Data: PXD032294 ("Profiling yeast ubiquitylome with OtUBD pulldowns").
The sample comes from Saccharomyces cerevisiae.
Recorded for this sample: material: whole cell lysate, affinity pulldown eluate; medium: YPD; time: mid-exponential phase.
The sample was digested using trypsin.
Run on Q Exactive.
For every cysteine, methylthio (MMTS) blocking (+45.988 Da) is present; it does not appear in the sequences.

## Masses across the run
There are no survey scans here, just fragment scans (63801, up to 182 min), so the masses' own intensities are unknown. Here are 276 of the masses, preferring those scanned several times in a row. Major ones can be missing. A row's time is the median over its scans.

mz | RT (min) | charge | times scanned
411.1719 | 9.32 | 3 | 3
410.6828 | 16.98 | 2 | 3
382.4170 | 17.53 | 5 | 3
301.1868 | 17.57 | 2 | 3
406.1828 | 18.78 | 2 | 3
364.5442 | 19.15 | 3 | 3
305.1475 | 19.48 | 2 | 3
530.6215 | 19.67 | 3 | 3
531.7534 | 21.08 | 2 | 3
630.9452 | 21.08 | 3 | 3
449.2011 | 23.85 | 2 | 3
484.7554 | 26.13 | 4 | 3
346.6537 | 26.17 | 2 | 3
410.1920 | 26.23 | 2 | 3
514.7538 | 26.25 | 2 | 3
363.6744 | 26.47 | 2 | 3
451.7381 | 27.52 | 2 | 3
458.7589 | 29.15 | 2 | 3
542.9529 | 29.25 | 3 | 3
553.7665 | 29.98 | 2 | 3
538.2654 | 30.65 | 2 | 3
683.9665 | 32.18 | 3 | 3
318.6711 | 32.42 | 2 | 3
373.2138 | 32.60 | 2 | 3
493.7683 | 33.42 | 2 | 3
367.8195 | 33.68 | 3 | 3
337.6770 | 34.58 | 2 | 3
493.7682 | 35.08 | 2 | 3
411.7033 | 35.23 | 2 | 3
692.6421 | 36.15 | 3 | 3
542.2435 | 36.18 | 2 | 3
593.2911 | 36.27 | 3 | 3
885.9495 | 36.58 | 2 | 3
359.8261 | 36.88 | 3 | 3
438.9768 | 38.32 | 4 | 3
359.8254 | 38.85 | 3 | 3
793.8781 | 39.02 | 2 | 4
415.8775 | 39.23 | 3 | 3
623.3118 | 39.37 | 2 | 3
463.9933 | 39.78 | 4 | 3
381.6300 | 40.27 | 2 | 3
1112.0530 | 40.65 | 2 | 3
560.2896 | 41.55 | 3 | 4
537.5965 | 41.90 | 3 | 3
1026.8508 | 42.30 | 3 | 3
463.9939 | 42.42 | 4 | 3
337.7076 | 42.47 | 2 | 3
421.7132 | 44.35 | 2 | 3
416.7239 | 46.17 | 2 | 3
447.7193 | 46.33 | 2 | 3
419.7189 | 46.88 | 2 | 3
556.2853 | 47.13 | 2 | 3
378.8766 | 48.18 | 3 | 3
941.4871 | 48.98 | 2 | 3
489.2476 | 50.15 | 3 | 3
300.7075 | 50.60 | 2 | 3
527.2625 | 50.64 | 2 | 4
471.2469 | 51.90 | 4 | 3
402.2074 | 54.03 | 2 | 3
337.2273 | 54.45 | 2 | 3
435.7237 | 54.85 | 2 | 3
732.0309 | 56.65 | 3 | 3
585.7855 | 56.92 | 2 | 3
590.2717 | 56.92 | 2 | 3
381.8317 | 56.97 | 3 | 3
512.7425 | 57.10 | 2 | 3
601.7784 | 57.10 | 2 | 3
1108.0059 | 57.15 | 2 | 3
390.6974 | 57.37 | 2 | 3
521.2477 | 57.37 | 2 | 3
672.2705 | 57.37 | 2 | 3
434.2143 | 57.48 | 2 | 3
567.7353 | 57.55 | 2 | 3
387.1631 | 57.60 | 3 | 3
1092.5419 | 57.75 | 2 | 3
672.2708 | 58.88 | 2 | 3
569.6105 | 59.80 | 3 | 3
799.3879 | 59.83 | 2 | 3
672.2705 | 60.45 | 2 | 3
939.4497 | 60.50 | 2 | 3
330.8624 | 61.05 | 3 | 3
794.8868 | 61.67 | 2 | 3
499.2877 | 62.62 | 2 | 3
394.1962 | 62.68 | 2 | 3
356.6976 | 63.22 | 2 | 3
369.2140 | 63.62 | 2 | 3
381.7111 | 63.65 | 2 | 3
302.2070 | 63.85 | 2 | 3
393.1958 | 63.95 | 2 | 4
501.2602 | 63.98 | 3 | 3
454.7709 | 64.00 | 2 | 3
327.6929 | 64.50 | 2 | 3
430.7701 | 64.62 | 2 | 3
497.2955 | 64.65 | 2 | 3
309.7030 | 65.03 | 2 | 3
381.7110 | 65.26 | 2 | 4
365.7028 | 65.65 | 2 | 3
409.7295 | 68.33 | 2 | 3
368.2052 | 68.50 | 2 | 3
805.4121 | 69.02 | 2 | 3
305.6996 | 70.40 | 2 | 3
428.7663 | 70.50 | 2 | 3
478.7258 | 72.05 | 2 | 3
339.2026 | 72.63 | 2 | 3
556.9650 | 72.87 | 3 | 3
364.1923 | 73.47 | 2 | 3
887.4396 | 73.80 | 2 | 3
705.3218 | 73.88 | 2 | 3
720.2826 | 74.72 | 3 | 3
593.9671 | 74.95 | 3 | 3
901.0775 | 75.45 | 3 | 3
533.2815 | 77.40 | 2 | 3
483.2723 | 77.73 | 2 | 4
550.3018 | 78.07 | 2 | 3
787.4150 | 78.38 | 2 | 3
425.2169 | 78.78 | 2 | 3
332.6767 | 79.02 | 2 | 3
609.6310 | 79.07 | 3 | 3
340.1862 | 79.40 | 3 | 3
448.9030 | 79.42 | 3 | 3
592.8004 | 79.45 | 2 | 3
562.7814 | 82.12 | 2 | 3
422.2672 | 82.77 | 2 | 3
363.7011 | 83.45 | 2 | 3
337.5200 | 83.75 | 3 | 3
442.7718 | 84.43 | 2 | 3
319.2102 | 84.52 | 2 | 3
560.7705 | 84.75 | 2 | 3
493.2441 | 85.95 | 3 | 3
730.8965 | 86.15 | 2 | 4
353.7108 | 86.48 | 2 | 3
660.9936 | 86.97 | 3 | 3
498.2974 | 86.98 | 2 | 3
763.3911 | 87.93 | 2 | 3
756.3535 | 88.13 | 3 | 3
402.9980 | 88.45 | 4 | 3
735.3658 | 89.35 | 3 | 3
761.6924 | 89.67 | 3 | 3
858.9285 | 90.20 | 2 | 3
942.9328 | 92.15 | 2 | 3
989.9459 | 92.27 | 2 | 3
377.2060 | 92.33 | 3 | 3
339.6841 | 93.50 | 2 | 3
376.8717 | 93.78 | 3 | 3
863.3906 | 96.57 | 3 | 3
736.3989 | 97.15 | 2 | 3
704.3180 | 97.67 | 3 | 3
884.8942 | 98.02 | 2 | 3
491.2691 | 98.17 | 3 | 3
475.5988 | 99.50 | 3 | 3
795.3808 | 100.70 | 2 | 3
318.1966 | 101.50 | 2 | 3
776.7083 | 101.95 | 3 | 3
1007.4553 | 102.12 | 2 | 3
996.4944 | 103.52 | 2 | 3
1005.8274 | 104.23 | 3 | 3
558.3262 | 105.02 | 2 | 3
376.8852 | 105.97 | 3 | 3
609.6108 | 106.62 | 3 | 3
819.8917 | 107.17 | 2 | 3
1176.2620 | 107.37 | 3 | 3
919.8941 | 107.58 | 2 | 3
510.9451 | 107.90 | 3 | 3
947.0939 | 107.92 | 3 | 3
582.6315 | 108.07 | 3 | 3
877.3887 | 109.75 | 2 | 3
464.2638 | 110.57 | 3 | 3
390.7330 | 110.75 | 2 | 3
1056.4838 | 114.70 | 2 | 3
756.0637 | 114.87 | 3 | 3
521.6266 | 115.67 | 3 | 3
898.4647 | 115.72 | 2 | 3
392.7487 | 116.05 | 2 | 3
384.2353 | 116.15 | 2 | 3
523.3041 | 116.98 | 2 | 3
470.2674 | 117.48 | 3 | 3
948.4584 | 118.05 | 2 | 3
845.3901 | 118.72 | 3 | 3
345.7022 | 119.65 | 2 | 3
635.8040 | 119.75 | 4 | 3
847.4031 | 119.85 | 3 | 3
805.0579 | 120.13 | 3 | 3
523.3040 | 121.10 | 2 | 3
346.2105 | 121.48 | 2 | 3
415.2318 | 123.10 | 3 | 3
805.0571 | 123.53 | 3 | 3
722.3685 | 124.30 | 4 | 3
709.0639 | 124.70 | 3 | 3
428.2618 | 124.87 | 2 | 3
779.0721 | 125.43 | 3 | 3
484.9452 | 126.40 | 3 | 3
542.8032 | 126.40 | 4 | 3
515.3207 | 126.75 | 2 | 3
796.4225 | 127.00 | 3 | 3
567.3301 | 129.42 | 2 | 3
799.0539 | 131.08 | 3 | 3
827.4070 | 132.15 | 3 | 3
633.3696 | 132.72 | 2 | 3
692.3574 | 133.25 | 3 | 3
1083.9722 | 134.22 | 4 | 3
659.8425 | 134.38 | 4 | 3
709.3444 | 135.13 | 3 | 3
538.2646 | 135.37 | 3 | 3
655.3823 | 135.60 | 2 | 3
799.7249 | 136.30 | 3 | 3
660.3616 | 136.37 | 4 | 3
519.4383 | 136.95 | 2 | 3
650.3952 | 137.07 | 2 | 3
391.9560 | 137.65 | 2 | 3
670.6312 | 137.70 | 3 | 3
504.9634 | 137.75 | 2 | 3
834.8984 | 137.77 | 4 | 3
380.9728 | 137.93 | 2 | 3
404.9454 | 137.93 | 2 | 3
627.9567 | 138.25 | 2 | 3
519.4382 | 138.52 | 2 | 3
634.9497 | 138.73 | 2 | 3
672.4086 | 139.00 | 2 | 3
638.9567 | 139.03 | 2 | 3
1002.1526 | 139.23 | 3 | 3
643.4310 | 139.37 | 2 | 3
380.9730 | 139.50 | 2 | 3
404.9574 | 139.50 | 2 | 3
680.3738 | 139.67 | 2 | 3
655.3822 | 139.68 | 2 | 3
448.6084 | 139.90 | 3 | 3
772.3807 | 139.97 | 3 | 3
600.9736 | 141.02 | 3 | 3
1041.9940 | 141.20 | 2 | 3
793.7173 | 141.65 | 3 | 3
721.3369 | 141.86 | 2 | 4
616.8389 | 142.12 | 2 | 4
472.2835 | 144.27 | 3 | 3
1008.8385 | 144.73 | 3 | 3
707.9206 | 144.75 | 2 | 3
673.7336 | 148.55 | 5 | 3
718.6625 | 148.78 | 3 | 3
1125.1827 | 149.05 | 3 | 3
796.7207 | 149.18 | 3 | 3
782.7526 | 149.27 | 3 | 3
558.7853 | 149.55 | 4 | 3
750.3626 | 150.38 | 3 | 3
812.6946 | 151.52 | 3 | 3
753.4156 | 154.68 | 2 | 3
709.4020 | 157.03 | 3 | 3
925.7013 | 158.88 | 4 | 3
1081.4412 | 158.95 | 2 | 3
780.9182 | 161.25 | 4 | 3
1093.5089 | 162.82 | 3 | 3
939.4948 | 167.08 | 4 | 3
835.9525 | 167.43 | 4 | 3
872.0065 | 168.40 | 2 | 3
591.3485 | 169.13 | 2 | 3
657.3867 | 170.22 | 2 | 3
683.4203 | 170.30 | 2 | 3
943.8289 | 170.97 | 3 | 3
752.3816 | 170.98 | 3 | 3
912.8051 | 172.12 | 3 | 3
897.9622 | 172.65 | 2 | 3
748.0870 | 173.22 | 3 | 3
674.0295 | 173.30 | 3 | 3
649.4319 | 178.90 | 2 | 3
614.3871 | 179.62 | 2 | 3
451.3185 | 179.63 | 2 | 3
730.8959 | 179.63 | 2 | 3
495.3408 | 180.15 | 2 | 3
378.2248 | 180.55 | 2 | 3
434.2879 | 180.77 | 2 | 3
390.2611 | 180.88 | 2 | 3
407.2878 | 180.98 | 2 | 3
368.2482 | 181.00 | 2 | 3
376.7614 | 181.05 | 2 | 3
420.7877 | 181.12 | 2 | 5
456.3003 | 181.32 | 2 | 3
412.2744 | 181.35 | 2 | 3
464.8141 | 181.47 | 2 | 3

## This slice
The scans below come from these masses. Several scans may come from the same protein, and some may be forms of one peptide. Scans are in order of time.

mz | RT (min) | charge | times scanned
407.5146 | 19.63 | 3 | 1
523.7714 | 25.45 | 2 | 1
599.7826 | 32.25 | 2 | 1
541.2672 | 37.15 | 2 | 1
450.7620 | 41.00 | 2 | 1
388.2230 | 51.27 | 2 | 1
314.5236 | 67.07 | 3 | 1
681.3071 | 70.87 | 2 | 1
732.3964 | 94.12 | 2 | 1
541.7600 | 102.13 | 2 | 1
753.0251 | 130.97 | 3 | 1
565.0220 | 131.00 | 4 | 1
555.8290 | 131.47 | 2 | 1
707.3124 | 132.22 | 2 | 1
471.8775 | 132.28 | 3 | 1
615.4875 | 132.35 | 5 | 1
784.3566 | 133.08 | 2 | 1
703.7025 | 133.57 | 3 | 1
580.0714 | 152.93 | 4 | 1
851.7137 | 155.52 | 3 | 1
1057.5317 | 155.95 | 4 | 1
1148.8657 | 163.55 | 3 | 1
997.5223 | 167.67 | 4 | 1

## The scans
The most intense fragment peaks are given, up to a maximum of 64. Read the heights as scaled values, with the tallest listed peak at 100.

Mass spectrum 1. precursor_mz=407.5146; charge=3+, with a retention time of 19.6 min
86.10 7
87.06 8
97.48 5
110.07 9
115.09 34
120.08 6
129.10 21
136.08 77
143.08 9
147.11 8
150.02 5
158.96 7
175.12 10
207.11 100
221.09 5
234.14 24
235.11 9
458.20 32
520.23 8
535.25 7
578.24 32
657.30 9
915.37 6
Top hit: AAYGSNHDTER
P(correct): 0.99
Identified fragments: 175.12: y1 | 520.23: y4 | 657.30: y5 | 458.20: y8^2 | 143.08: b2 | 115.09: a2 | 207.11: internal-AY-CO | 221.09: internal-YG | 235.11: internal-AY | 87.06: imm(N) | 110.07: imm(H) | 136.08: imm(Y)

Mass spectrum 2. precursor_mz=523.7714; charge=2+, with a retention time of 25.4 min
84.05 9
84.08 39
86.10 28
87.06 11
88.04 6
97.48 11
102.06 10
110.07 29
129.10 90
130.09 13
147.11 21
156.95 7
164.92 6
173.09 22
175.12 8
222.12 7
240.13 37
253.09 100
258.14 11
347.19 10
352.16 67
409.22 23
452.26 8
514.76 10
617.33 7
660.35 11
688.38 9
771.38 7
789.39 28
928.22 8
Top hit: EKEALEAEK
P(correct): 0.99
Identified fragments: 147.11: y1 | 347.19: y3 | 660.35: y6 | 789.39: y7 | 258.14: b2 | 771.38: b7 | 129.10: y1-H2O | 130.09: y1-NH3 | 240.13: b2-H2O | 102.06: a1 | 514.76: prec-H2O^2 | 84.05: imm(E-H2O) | 84.08: imm(K-NH3) | 86.10: imm(L/I)

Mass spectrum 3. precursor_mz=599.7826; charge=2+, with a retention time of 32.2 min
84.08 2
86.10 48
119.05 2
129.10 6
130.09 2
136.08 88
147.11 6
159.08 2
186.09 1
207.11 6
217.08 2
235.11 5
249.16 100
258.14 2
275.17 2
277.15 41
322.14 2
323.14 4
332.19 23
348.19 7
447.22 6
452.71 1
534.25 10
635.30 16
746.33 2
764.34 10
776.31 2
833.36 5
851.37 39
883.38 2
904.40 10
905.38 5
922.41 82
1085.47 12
Top hit: LFSSSCGPINK
P(correct): 0.90
Identified fragments: 147.11: y1 | 764.34: y7 | 851.37: y8 | 1085.47: y10 | 348.19: b3 | 129.10: y1-H2O | 130.09: y1-NH3 | 746.33: y7-H2O | 833.36: y8-H2O | 322.14: internal-FSS | 84.08: imm(K-NH3) | 86.10: imm(L/I)

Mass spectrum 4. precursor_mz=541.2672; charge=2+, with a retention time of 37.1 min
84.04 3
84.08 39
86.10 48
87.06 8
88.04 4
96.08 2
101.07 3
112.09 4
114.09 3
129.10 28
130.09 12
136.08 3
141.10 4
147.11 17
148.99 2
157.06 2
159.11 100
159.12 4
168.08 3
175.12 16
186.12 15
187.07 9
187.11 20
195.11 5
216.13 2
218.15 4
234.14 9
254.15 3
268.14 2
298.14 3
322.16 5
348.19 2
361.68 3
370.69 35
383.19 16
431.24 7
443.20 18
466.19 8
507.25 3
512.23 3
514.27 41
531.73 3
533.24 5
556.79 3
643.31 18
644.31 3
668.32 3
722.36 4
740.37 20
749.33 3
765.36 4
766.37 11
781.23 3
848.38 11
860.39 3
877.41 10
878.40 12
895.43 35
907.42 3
Top hit: SVEDRFNSK
P(correct): 0.99
Identified fragments: 147.11: y1 | 234.14: y2 | 348.19: y3 | 766.37: y6 | 895.43: y7 | 187.11: b2 | 848.38: b7 | 129.10: y1-H2O | 130.09: y1-NH3 | 216.13: y2-H2O | 877.41: y7-H2O | 878.40: y7-NH3 | 298.14: b3-H2O | 159.11: a2 | 84.04: imm(E-H2O) | 84.08: imm(K-NH3) | 87.06: imm(N) | 88.04: imm(D) | 112.09: imm(R-NH3)

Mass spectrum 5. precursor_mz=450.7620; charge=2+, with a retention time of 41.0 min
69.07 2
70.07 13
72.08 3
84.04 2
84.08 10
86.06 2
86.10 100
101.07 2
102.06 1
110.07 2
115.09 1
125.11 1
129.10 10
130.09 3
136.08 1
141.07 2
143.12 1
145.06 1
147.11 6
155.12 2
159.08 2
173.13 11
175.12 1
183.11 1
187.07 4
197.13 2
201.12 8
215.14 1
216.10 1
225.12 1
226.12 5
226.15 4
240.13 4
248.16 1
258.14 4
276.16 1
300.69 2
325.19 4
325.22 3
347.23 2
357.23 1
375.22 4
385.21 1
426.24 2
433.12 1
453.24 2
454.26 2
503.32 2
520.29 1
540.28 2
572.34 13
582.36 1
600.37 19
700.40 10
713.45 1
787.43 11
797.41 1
Top hit: LSGAPQVTK
P(correct): 0.99
Identified fragments: 147.11: y1 | 248.16: y2 | 347.23: y3 | 572.34: y5 | 700.40: y7 | 787.43: y8 | 201.12: b2 | 258.14: b3 | 426.24: b5 | 129.10: y1-H2O | 130.09: y1-NH3 | 183.11: b2-H2O | 240.13: b3-H2O | 173.13: a2 | 145.06: internal-SG | 216.10: internal-SGA | 226.12: internal-PQ | 325.19: internal-PQV | 70.07: imm(P) | 72.08: imm(V) | 84.04: imm(Q-NH3) | 84.08: imm(K-NH3) | 86.10: imm(L/I) | 101.07: imm(Q)
Likely also present: ADIPKVEK (2+, m/z 450.26): 187.07: b2 | 276.16: y2 | 375.22: y3 | 503.32: y4 | 600.37: y5 | 713.45: y6

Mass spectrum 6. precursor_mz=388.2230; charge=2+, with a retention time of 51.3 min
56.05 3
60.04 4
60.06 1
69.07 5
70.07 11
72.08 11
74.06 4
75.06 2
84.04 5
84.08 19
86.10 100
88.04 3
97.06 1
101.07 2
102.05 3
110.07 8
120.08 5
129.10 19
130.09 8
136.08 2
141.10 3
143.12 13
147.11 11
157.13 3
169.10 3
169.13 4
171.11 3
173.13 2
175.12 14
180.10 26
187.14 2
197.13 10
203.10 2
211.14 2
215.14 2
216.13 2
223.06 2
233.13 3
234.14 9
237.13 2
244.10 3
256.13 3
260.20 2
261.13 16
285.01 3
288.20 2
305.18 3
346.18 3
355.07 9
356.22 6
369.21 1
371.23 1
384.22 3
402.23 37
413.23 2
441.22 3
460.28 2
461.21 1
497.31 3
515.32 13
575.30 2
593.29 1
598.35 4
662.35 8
Top hit: IM[Oxidation]IPASK
P(correct): 0.99
Identified fragments: 147.11: y1 | 234.14: y2 | 305.18: y3 | 402.23: y4 | 515.32: y5 | 662.35: y6 | 261.13: b2 | 129.10: y1-H2O | 130.09: y1-NH3 | 216.13: y2-H2O | 384.22: y4-H2O | 497.31: y5-H2O | 598.35: y6-CH4SO | 197.13: b2-CH4SO | 233.13: a2 | 356.22: prec-CH4SO^2 | 141.10: internal-PA-CO | 169.10: internal-PA | 211.14: internal-IP | 256.13: internal-PAS | 369.21: internal-IPAS | 60.04: imm(S) | 70.07: imm(P) | 84.08: imm(K-NH3) | 86.10: imm(L/I)

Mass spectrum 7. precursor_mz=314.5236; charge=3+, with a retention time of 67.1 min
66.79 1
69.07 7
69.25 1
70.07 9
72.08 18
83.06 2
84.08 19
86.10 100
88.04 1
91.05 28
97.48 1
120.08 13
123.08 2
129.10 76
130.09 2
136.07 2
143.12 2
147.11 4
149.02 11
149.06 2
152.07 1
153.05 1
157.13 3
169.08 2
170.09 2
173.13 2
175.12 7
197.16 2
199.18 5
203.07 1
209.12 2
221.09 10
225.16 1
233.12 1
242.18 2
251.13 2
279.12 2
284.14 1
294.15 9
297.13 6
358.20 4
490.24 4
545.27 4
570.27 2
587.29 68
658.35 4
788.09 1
Top hit: ILKPWER
P(correct): 0.95
Identified fragments: 175.12: y1 | 490.24: y3 | 587.29: y4 | 294.15: y4^2 | 358.20: y5^2 | 570.27: y4-NH3 | 199.18: a2 | 242.18: internal-LK | 284.14: internal-PW | 70.07: imm(P) | 84.08: imm(K-NH3) | 86.10: imm(L/I)

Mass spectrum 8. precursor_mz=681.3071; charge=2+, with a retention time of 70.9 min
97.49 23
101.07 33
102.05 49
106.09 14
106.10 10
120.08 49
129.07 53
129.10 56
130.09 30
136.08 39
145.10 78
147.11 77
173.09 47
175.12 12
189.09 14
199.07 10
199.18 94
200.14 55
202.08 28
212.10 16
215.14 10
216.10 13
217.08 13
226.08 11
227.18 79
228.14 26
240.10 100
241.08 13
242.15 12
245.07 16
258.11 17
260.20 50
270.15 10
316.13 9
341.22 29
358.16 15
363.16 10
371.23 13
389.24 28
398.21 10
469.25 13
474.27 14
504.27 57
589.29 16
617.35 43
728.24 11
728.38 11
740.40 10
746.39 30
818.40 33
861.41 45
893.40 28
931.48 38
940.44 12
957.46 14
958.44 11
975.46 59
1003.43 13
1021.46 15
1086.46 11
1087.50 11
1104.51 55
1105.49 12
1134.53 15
Top hit: EQENDELDELK
P(correct): 0.99
Identified fragments: 147.11: y1 | 260.20: y2 | 389.24: y3 | 504.27: y4 | 617.35: y5 | 746.39: y6 | 861.41: y7 | 975.46: y8 | 1104.51: y9 | 258.11: b2 | 129.10: y1-H2O | 130.09: y1-NH3 | 371.23: y3-H2O | 728.38: y6-H2O | 957.46: y8-H2O | 958.44: y8-NH3 | 240.10: b2-H2O | 241.08: b2-NH3 | 728.24: b6-NH3 | 102.05: a1 | 358.16: internal-DEL | 101.07: imm(Q)

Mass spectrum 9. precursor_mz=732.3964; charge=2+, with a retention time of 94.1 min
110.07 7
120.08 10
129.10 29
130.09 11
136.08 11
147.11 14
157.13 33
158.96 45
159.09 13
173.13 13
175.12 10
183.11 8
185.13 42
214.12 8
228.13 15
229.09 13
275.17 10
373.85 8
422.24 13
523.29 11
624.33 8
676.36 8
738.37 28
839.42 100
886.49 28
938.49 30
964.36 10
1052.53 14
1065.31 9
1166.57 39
Top hit: LALNNVTNTTFQK
P(correct): 0.99
Identified fragments: 147.11: y1 | 275.17: y2 | 422.24: y3 | 523.29: y4 | 624.33: y5 | 738.37: y6 | 839.42: y7 | 938.49: y8 | 1052.53: y9 | 1166.57: y10 | 185.13: b2 | 129.10: y1-H2O | 130.09: y1-NH3 | 157.13: a2 | 214.12: internal-NV | 228.13: internal-LN | 229.09: internal-NN | 120.08: imm(F)

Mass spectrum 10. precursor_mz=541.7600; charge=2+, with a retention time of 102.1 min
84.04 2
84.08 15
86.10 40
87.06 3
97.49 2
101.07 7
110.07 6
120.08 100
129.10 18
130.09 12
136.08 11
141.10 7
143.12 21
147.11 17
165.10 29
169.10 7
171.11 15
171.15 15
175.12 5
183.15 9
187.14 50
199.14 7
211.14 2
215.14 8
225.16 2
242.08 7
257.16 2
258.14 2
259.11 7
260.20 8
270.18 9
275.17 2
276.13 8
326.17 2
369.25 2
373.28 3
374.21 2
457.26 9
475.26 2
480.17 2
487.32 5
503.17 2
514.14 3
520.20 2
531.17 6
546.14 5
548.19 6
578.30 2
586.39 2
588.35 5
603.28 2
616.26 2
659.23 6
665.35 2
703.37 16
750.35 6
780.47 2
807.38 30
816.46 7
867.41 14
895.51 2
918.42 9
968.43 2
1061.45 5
Top hit: FQGCNNLIK
P(correct): 0.99
Identified fragments: 147.11: y1 | 260.20: y2 | 373.28: y3 | 487.32: y4 | 807.38: y7 | 276.13: b2 | 129.10: y1-H2O | 130.09: y1-NH3 | 918.42: y8-NH3 | 259.11: b2-NH3 | 84.04: imm(Q-NH3) | 84.08: imm(K-NH3) | 86.10: imm(L/I) | 87.06: imm(N) | 101.07: imm(Q) | 120.08: imm(F)

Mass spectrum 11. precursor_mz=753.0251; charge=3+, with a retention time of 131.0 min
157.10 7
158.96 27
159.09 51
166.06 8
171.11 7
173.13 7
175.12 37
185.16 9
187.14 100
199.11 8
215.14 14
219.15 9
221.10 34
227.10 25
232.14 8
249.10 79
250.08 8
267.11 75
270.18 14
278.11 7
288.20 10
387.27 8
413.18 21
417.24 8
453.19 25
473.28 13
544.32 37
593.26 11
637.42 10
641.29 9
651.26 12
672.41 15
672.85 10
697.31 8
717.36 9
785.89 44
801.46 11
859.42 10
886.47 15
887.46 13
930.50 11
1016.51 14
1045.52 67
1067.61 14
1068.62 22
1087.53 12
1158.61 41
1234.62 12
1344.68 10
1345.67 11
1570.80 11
Top hit: EHWSFPEWIDEEKAAQVR
P(correct): 0.99
Identified fragments: 175.12: y1 | 473.28: y4 | 544.32: y5 | 672.41: y6 | 801.46: y7 | 930.50: y8 | 1045.52: y9 | 1158.61: y10 | 1344.68: y11 | 672.85: y11^2 | 785.89: y13^2 | 859.42: y14^2 | 267.11: b2 | 453.19: b3 | 249.10: b2-H2O | 199.11: internal-PE-CO | 227.10: internal-PE | 413.18: internal-PEW | 641.29: internal-PEWID | 159.09: imm(W) | 1345.67: y11 iso1

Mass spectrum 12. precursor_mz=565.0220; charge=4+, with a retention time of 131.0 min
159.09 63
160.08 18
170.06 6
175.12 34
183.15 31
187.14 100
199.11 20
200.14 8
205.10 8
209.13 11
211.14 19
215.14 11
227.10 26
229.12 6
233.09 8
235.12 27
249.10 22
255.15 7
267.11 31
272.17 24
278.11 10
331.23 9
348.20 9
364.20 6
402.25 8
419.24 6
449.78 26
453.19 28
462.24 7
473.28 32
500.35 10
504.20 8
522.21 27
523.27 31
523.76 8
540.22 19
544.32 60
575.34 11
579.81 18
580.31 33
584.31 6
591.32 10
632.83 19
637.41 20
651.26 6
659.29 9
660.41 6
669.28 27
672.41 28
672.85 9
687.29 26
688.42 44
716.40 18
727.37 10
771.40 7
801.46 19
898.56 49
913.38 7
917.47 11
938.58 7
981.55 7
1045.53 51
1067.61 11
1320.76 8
Same neutral mass as scan 11, at another charge and at about the same time. Shared peaks include that scan's b3, y1, y4, y5, y6, y7, y9 and y11^2.
Top hit: EHWSFPEWIDEEKAAQVR
P(correct): 0.99
Identified fragments: 175.12: y1 | 402.25: y3 | 473.28: y4 | 544.32: y5 | 672.41: y6 | 801.46: y7 | 1045.53: y9 | 523.27: y9^2 | 579.81: y10^2 | 672.85: y11^2 | 267.11: b2 | 453.19: b3 | 227.10: b3^2 | 540.22: b4 | 687.29: b5 | 913.38: b7 | 249.10: b2-H2O | 522.21: b4-H2O | 669.28: b5-H2O | 200.14: internal-KA | 229.12: internal-ID | 159.09: imm(W)

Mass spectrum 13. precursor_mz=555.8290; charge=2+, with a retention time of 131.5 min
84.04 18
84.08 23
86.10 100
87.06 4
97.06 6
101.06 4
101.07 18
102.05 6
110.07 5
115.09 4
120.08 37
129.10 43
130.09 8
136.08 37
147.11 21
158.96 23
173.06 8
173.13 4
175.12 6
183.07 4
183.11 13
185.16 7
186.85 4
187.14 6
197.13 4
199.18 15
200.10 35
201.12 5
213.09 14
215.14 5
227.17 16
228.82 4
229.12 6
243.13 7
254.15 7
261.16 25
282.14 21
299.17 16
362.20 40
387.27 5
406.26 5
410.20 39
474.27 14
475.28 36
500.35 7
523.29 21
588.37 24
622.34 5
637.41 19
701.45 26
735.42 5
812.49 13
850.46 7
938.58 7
Top hit: [Gln->pyro-Glu]-QVAQLLLTNK
P(correct): 0.99
Identified fragments: 147.11: y1 | 261.16: y2 | 362.20: y3 | 475.28: y4 | 588.37: y5 | 701.45: y6 | 282.14: b3 | 410.20: b4 | 523.29: b5 | 129.10: y1-H2O | 130.09: y1-NH3 | 812.49: y7-NH3 | 406.26: y7-H2O^2 | 84.04: a1 | 183.11: a2 | 254.15: a3 | 187.14: internal-LT-CO | 197.13: internal-LT-H2O | 199.18: internal-LL-CO | 200.10: internal-AQ | 215.14: internal-LT | 227.17: internal-LL | 299.17: internal-VAQ | 84.08: imm(K-NH3) | 86.10: imm(L/I) | 87.06: imm(N) | 101.07: imm(Q)

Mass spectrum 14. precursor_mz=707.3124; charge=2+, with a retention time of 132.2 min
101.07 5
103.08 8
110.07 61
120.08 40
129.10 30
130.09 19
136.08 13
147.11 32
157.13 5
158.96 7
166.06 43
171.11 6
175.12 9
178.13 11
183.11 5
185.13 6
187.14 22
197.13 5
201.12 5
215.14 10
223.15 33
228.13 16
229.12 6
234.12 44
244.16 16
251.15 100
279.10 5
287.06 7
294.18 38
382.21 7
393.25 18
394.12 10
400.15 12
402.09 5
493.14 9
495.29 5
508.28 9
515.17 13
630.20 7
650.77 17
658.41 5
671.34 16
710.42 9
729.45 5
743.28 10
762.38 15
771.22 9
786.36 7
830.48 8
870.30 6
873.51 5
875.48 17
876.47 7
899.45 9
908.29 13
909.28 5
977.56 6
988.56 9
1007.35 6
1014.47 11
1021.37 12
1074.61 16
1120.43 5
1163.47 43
Top hit: LHCDIDYDVFK
P(correct): 0.99
Identified fragments: 147.11: y1 | 294.18: y2 | 393.25: y3 | 508.28: y4 | 671.34: y5 | 786.36: y6 | 899.45: y7 | 1014.47: y8 | 1163.47: y9 | 650.77: y10^2 | 251.15: b2 | 400.15: b3 | 515.17: b4 | 743.28: b6 | 1021.37: b8 | 1120.43: b9 | 129.10: y1-H2O | 130.09: y1-NH3 | 223.15: a2 | 201.12: internal-DI-CO | 229.12: internal-DI | 279.10: internal-DY | 287.06: internal-HC | 394.12: internal-DYD | 402.09: internal-HCD | 493.14: internal-CDID | 110.07: imm(H) | 120.08: imm(F) | 136.08: imm(Y)

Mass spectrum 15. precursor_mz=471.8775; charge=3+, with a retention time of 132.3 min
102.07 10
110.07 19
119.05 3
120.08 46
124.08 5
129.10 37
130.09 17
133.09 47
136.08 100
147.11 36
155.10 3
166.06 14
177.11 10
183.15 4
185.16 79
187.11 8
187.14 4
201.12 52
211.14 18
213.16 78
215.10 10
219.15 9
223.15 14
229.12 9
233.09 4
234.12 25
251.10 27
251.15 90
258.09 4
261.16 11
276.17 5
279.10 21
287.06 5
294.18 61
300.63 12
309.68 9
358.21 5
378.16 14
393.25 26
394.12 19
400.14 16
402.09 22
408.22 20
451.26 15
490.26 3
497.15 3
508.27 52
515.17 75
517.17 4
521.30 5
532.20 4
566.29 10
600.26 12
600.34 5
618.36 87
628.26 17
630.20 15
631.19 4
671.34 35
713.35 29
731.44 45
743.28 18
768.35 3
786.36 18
The same neutral mass as scan 14, in a different charge state and at about the same time. The peaks in common include that scan's b4, b6, y1, y2, y3, y4, y5 and y6.
Top hit: LHCDIDYDVFK
P(correct): 0.99
Identified fragments: 147.11: y1 | 294.18: y2 | 393.25: y3 | 508.27: y4 | 671.34: y5 | 786.36: y6 | 251.15: b2 | 400.14: b3 | 515.17: b4 | 258.09: b4^2 | 628.26: b5 | 743.28: b6 | 129.10: y1-H2O | 130.09: y1-NH3 | 276.17: y2-H2O | 490.26: y4-H2O | 768.35: y6-H2O | 223.15: a2 | 600.26: a5 | 187.11: internal-DV-CO | 201.12: internal-DI-CO | 215.10: internal-DV | 229.12: internal-DI | 251.10: internal-DY-CO | 279.10: internal-DY | 287.06: internal-HC | 378.16: internal-YDV | 394.12: internal-DYD | 402.09: internal-HCD | 110.07: imm(H) | 120.08: imm(F) | 136.08: imm(Y)

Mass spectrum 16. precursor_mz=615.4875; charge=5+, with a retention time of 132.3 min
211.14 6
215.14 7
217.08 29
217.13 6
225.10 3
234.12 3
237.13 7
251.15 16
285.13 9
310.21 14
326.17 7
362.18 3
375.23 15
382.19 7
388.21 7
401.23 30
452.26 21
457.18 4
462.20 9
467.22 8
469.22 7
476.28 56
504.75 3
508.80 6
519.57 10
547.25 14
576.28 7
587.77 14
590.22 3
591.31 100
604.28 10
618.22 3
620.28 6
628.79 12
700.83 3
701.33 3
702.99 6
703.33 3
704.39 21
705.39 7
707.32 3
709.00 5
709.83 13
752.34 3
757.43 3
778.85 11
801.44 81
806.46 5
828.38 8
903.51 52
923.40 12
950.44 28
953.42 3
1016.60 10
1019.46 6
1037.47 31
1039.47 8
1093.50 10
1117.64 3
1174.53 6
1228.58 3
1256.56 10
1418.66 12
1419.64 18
Top hit: SEIHHFGDIGYYHVPFHSCPIDTSIR
P(correct): 0.99
Identified fragments: 375.23: y3 | 476.28: y4 | 591.31: y5 | 704.39: y6 | 801.44: y7 | 401.23: y7^2 | 950.44: y8 | 1037.47: y9 | 1174.53: y10 | 587.77: y10^2 | 1418.66: y12 | 709.83: y12^2 | 1019.46: y17^2 | 217.08: b2 | 467.22: b4 | 604.28: b5 | 923.40: b8 | 462.20: b8^2 | 1093.50: b10 | 547.25: b10^2 | 1256.56: b11 | 628.79: b11^2 | 1419.64: b12 | 778.85: b13^2 | 519.57: b13^3 | 828.38: b14^2 | 700.83: y12-H2O^2 | 576.28: a5 | 1228.58: a11 | 211.14: internal-PI | 225.10: internal-HS | 237.13: internal-HV | 251.15: internal-IH | 285.13: internal-HF | 326.17: internal-PID | 382.19: internal-PFH | 388.21: internal-IHH | 457.18: internal-HFGD | 469.22: internal-PFHS | 618.22: internal-PFHSC | 701.33: y12-H2O^2 iso1
Likely also present: ITLPSLSALSTK (2+, m/z 615.87): 215.14: b2 | 806.46: y8 | 903.51: y9 | 1016.60: y10 | 1117.64: y11

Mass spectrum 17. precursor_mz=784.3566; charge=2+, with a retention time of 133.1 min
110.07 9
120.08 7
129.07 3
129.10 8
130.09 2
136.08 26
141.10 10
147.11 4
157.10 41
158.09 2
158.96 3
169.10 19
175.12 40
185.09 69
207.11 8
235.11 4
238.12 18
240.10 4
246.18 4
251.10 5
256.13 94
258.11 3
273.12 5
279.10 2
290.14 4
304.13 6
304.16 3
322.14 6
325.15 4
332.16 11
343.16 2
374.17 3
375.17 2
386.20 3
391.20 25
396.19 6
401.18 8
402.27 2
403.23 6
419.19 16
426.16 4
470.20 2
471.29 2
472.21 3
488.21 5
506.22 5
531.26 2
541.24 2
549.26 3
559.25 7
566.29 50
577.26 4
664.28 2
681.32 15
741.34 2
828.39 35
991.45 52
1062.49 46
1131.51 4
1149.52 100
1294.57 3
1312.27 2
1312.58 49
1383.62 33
Top hit: SPAYSAYFDYLDR
P(correct): 0.99
Identified fragments: 175.12: y1 | 290.14: y2 | 403.23: y3 | 566.29: y4 | 681.32: y5 | 828.39: y6 | 991.45: y7 | 1062.49: y8 | 1149.52: y9 | 1312.58: y10 | 1383.62: y11 | 185.09: b2 | 256.13: b3 | 419.19: b4 | 506.22: b5 | 577.26: b6 | 158.09: y1-NH3 | 273.12: y2-NH3 | 386.20: y3-NH3 | 549.26: y4-NH3 | 1131.51: y9-H2O | 1294.57: y10-H2O | 238.12: b3-H2O | 401.18: b4-H2O | 488.21: b5-H2O | 559.25: b6-H2O | 157.10: a2 | 391.20: a4 | 141.10: internal-PA-CO | 169.10: internal-PA | 207.11: internal-AY-CO | 235.11: internal-AY | 251.10: internal-YS | 279.10: internal-DY | 304.13: internal-AYS-H2O | 322.14: internal-AYS | 332.16: internal-PAY | 426.16: internal-YFD | 120.08: imm(F) | 136.08: imm(Y)

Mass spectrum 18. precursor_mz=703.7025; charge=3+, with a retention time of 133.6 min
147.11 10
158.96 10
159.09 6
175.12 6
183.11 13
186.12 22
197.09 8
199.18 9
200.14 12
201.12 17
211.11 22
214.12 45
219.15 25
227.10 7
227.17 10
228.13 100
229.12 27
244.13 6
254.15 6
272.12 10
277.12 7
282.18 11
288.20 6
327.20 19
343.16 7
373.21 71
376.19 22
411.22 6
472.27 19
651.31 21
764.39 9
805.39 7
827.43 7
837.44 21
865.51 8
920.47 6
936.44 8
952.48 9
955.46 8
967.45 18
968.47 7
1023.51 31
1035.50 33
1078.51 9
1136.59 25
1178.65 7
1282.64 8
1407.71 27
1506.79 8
Top hit: INVEFVN[Deamidated]GVIADHIDVPEK
P(correct): 0.95
Identified fragments: 147.11: y1 | 373.21: y3 | 472.27: y4 | 837.44: y7 | 1023.51: y9 | 1136.59: y10 | 1407.71: y13 | 827.43: y15^2 | 228.13: b2 | 327.20: b3 | 211.11: b2-NH3 | 200.14: a2 | 186.12: internal-NV-CO | 201.12: internal-VE-CO | 214.12: internal-NV | 227.10: internal-PE | 229.12: internal-VE | 272.12: internal-VN[Deamidated]G | 277.12: internal-EF | 343.16: internal-NVE | 376.19: internal-VEF

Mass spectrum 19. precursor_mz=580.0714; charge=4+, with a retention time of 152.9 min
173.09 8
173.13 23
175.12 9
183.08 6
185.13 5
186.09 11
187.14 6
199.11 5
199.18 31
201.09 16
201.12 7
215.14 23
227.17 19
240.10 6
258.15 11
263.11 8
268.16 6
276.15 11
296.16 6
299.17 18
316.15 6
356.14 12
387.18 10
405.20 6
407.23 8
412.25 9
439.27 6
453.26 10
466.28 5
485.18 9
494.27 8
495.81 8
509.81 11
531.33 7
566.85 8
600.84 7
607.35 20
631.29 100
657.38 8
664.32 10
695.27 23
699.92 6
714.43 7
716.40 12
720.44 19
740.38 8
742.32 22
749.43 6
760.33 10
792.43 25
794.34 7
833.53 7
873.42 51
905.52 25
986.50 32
Top hit: EALLGQLLKDHLIIEPEEEK
P(correct): 0.90
Identified fragments: 276.15: y2 | 405.20: y3 | 631.29: y5 | 316.15: y5^2 | 760.33: y6 | 873.42: y7 | 986.50: y8 | 740.38: y12^2 | 201.09: b2 | 258.15: y2-H2O | 387.18: y3-H2O | 742.32: y6-H2O | 183.08: b2-H2O | 296.16: b3-H2O | 600.84: b11-H2O^2 | 657.38: b12-H2O^2 | 173.09: a2 | 185.13: internal-AL | 186.09: internal-GQ | 199.18: internal-LL-CO | 227.17: internal-LL | 299.17: internal-LGQ | 356.14: internal-EPE | 412.25: internal-LLGQ | 485.18: internal-EPEE | 494.27: internal-LKDH

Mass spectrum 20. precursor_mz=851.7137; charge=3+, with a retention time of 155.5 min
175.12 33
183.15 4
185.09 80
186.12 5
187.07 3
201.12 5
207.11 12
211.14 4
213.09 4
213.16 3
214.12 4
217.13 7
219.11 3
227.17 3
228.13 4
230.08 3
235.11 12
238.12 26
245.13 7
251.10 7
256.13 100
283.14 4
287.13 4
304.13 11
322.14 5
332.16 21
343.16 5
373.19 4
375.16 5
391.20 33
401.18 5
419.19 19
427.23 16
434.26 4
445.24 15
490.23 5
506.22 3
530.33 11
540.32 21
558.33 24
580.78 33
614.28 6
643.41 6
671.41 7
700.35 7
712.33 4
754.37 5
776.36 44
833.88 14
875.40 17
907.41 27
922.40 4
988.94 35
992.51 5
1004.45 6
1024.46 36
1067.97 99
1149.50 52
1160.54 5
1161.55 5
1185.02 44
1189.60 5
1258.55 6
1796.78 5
Against scan 17, the neutral mass is about 985.42 Da heavier. Recurring here: scan 17's b2, b3, b4, b5 and y1.
Top hit: SPAYSAYFDYLDREGGFFYER
P(correct): 0.99
Identified fragments: 175.12: y1 | 614.28: y4 | 875.40: y7 | 1004.45: y8 | 1160.54: y9 | 580.78: y9^2 | 776.36: y12^2 | 833.88: y13^2 | 907.41: y14^2 | 988.94: y15^2 | 1024.46: y16^2 | 1067.97: y17^2 | 1149.50: y18^2 | 1185.02: y19^2 | 185.09: b2 | 256.13: b3 | 419.19: b4 | 506.22: b5 | 287.13: y2-NH3 | 1258.55: y10-NH3 | 1796.78: y14-NH3 | 238.12: b3-H2O | 401.18: b4-H2O | 228.13: a3 | 391.20: a4 | 187.07: internal-EG | 207.11: internal-AY-CO | 235.11: internal-AY | 251.10: internal-YS | 304.13: internal-AYS-H2O | 322.14: internal-AYS | 332.16: internal-PAY | 490.23: internal-PAYSA

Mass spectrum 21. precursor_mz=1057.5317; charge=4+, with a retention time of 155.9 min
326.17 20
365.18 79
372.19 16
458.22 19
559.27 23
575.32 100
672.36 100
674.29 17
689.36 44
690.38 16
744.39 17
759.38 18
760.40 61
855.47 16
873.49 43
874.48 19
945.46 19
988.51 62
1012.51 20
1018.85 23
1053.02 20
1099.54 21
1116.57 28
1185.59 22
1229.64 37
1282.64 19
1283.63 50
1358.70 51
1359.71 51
Top hit: none found

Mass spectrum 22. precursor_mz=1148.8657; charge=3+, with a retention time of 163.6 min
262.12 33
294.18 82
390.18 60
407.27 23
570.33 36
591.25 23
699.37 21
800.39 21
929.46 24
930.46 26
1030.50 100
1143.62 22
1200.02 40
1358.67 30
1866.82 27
Top hit: NFQNSLLIDPDHALNECDNTLTTEEYIFK selected as M+1
P(correct): 0.90
Identified fragments: 294.18: y2 | 407.27: y3 | 570.33: y4 | 699.37: y5 | 929.46: y7 | 1030.50: y8 | 1358.67: y11 | 1200.02: y20^2 | 262.12: b2 | 390.18: b3 | 591.25: b5 | 800.39: b7-NH3 | 930.46: y7 iso1

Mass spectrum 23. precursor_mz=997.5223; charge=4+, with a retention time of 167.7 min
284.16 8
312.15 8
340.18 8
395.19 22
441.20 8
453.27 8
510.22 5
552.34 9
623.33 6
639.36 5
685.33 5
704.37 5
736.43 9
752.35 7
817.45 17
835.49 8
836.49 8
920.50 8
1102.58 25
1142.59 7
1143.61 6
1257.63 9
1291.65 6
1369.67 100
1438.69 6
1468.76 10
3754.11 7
Top hit: VLIEAFGSPEVDPVDTIPVSPLELVPFYDQSIDTKR selected as M+1
P(correct): 0.60
Alternative assignments: another sequence or form (prob. 0.40)
Identified fragments: 1369.67: y11 | 685.33: y11^2 | 1468.76: y12 | 1102.58: y19^2 | 817.45: b8 | 1142.59: b11 | 1257.63: b12 | 284.16: internal-PVS | 312.15: internal-VDP | 340.18: internal-PLE | 441.20: internal-PEVD | 453.27: internal-PLEL | 552.34: internal-PLELV

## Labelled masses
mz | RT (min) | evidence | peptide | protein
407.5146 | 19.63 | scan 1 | AAYGSNHDTER | RTT101
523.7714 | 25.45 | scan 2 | EKEALEAEK | SMY2
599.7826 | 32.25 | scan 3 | LFSSSCGPINK | NOP12
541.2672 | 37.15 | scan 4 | SVEDRFNSK | KTR1
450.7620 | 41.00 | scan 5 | LSGAPQVTK | POM33
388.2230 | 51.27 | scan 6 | IM[Oxidation]IPASK | KTR1
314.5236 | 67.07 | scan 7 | ILKPWER | IDS2
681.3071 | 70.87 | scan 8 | EQENDELDELK | IST1
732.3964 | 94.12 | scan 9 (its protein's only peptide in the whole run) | LALNNVTNTTFQK | CLB2 (rests on one peptide)
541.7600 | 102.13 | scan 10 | FQGCNNLIK | ARP9
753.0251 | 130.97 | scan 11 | EHWSFPEWIDEEKAAQVR | KTR1
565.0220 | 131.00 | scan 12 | EHWSFPEWIDEEKAAQVR | KTR1
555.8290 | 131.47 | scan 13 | [Gln->pyro-Glu]-QVAQLLLTNK | IST1
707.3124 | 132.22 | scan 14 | LHCDIDYDVFK | KTR1
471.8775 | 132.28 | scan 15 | LHCDIDYDVFK | KTR1
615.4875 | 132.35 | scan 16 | SEIHHFGDIGYYHVPFHSCPIDTSIR | KTR1
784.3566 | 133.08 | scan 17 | SPAYSAYFDYLDR | KTR1
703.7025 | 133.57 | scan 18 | INVEFVN[Deamidated]GVIADHIDVPEK | IST1
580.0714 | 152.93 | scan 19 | EALLGQLLKDHLIIEPEEEK | ARP9
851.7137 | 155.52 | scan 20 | SPAYSAYFDYLDREGGFFYER | KTR1
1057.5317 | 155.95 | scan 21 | unlabelled | -
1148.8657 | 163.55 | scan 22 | NFQNSLLIDPDHALNECDNTLTTEEYIFK selected as M+1 | MNN1
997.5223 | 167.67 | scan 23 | VLIEAFGSPEVDPVDTIPVSPLELVPFYDQSIDTKR selected as M+1 (uncertain) | MNN1, if the peptide is right

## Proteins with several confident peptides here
- Scans 4, 6, 11, 12, 14, 15, 16, 17 and 20: 7 peptides of Alpha-1,2 mannosyltransferase KTR1 (KTR1, P27810). These scans cover residues 4-10, 93-101, 138-155, 203-213, 289-309 and 327-352 of its 393 residues.
- Scans 8, 13 and 18: 3 peptides of Vacuolar protein sorting-associated protein IST1 (IST1, P53843). These scans cover residues 40-49, 136-154 and 279-289 of its 298 residues.
- Scans 10 and 19: 2 peptides of Actin-like protein ARP9 (ARP9, Q05123). These scans cover residues 299-307 and 347-366 of its 467 residues.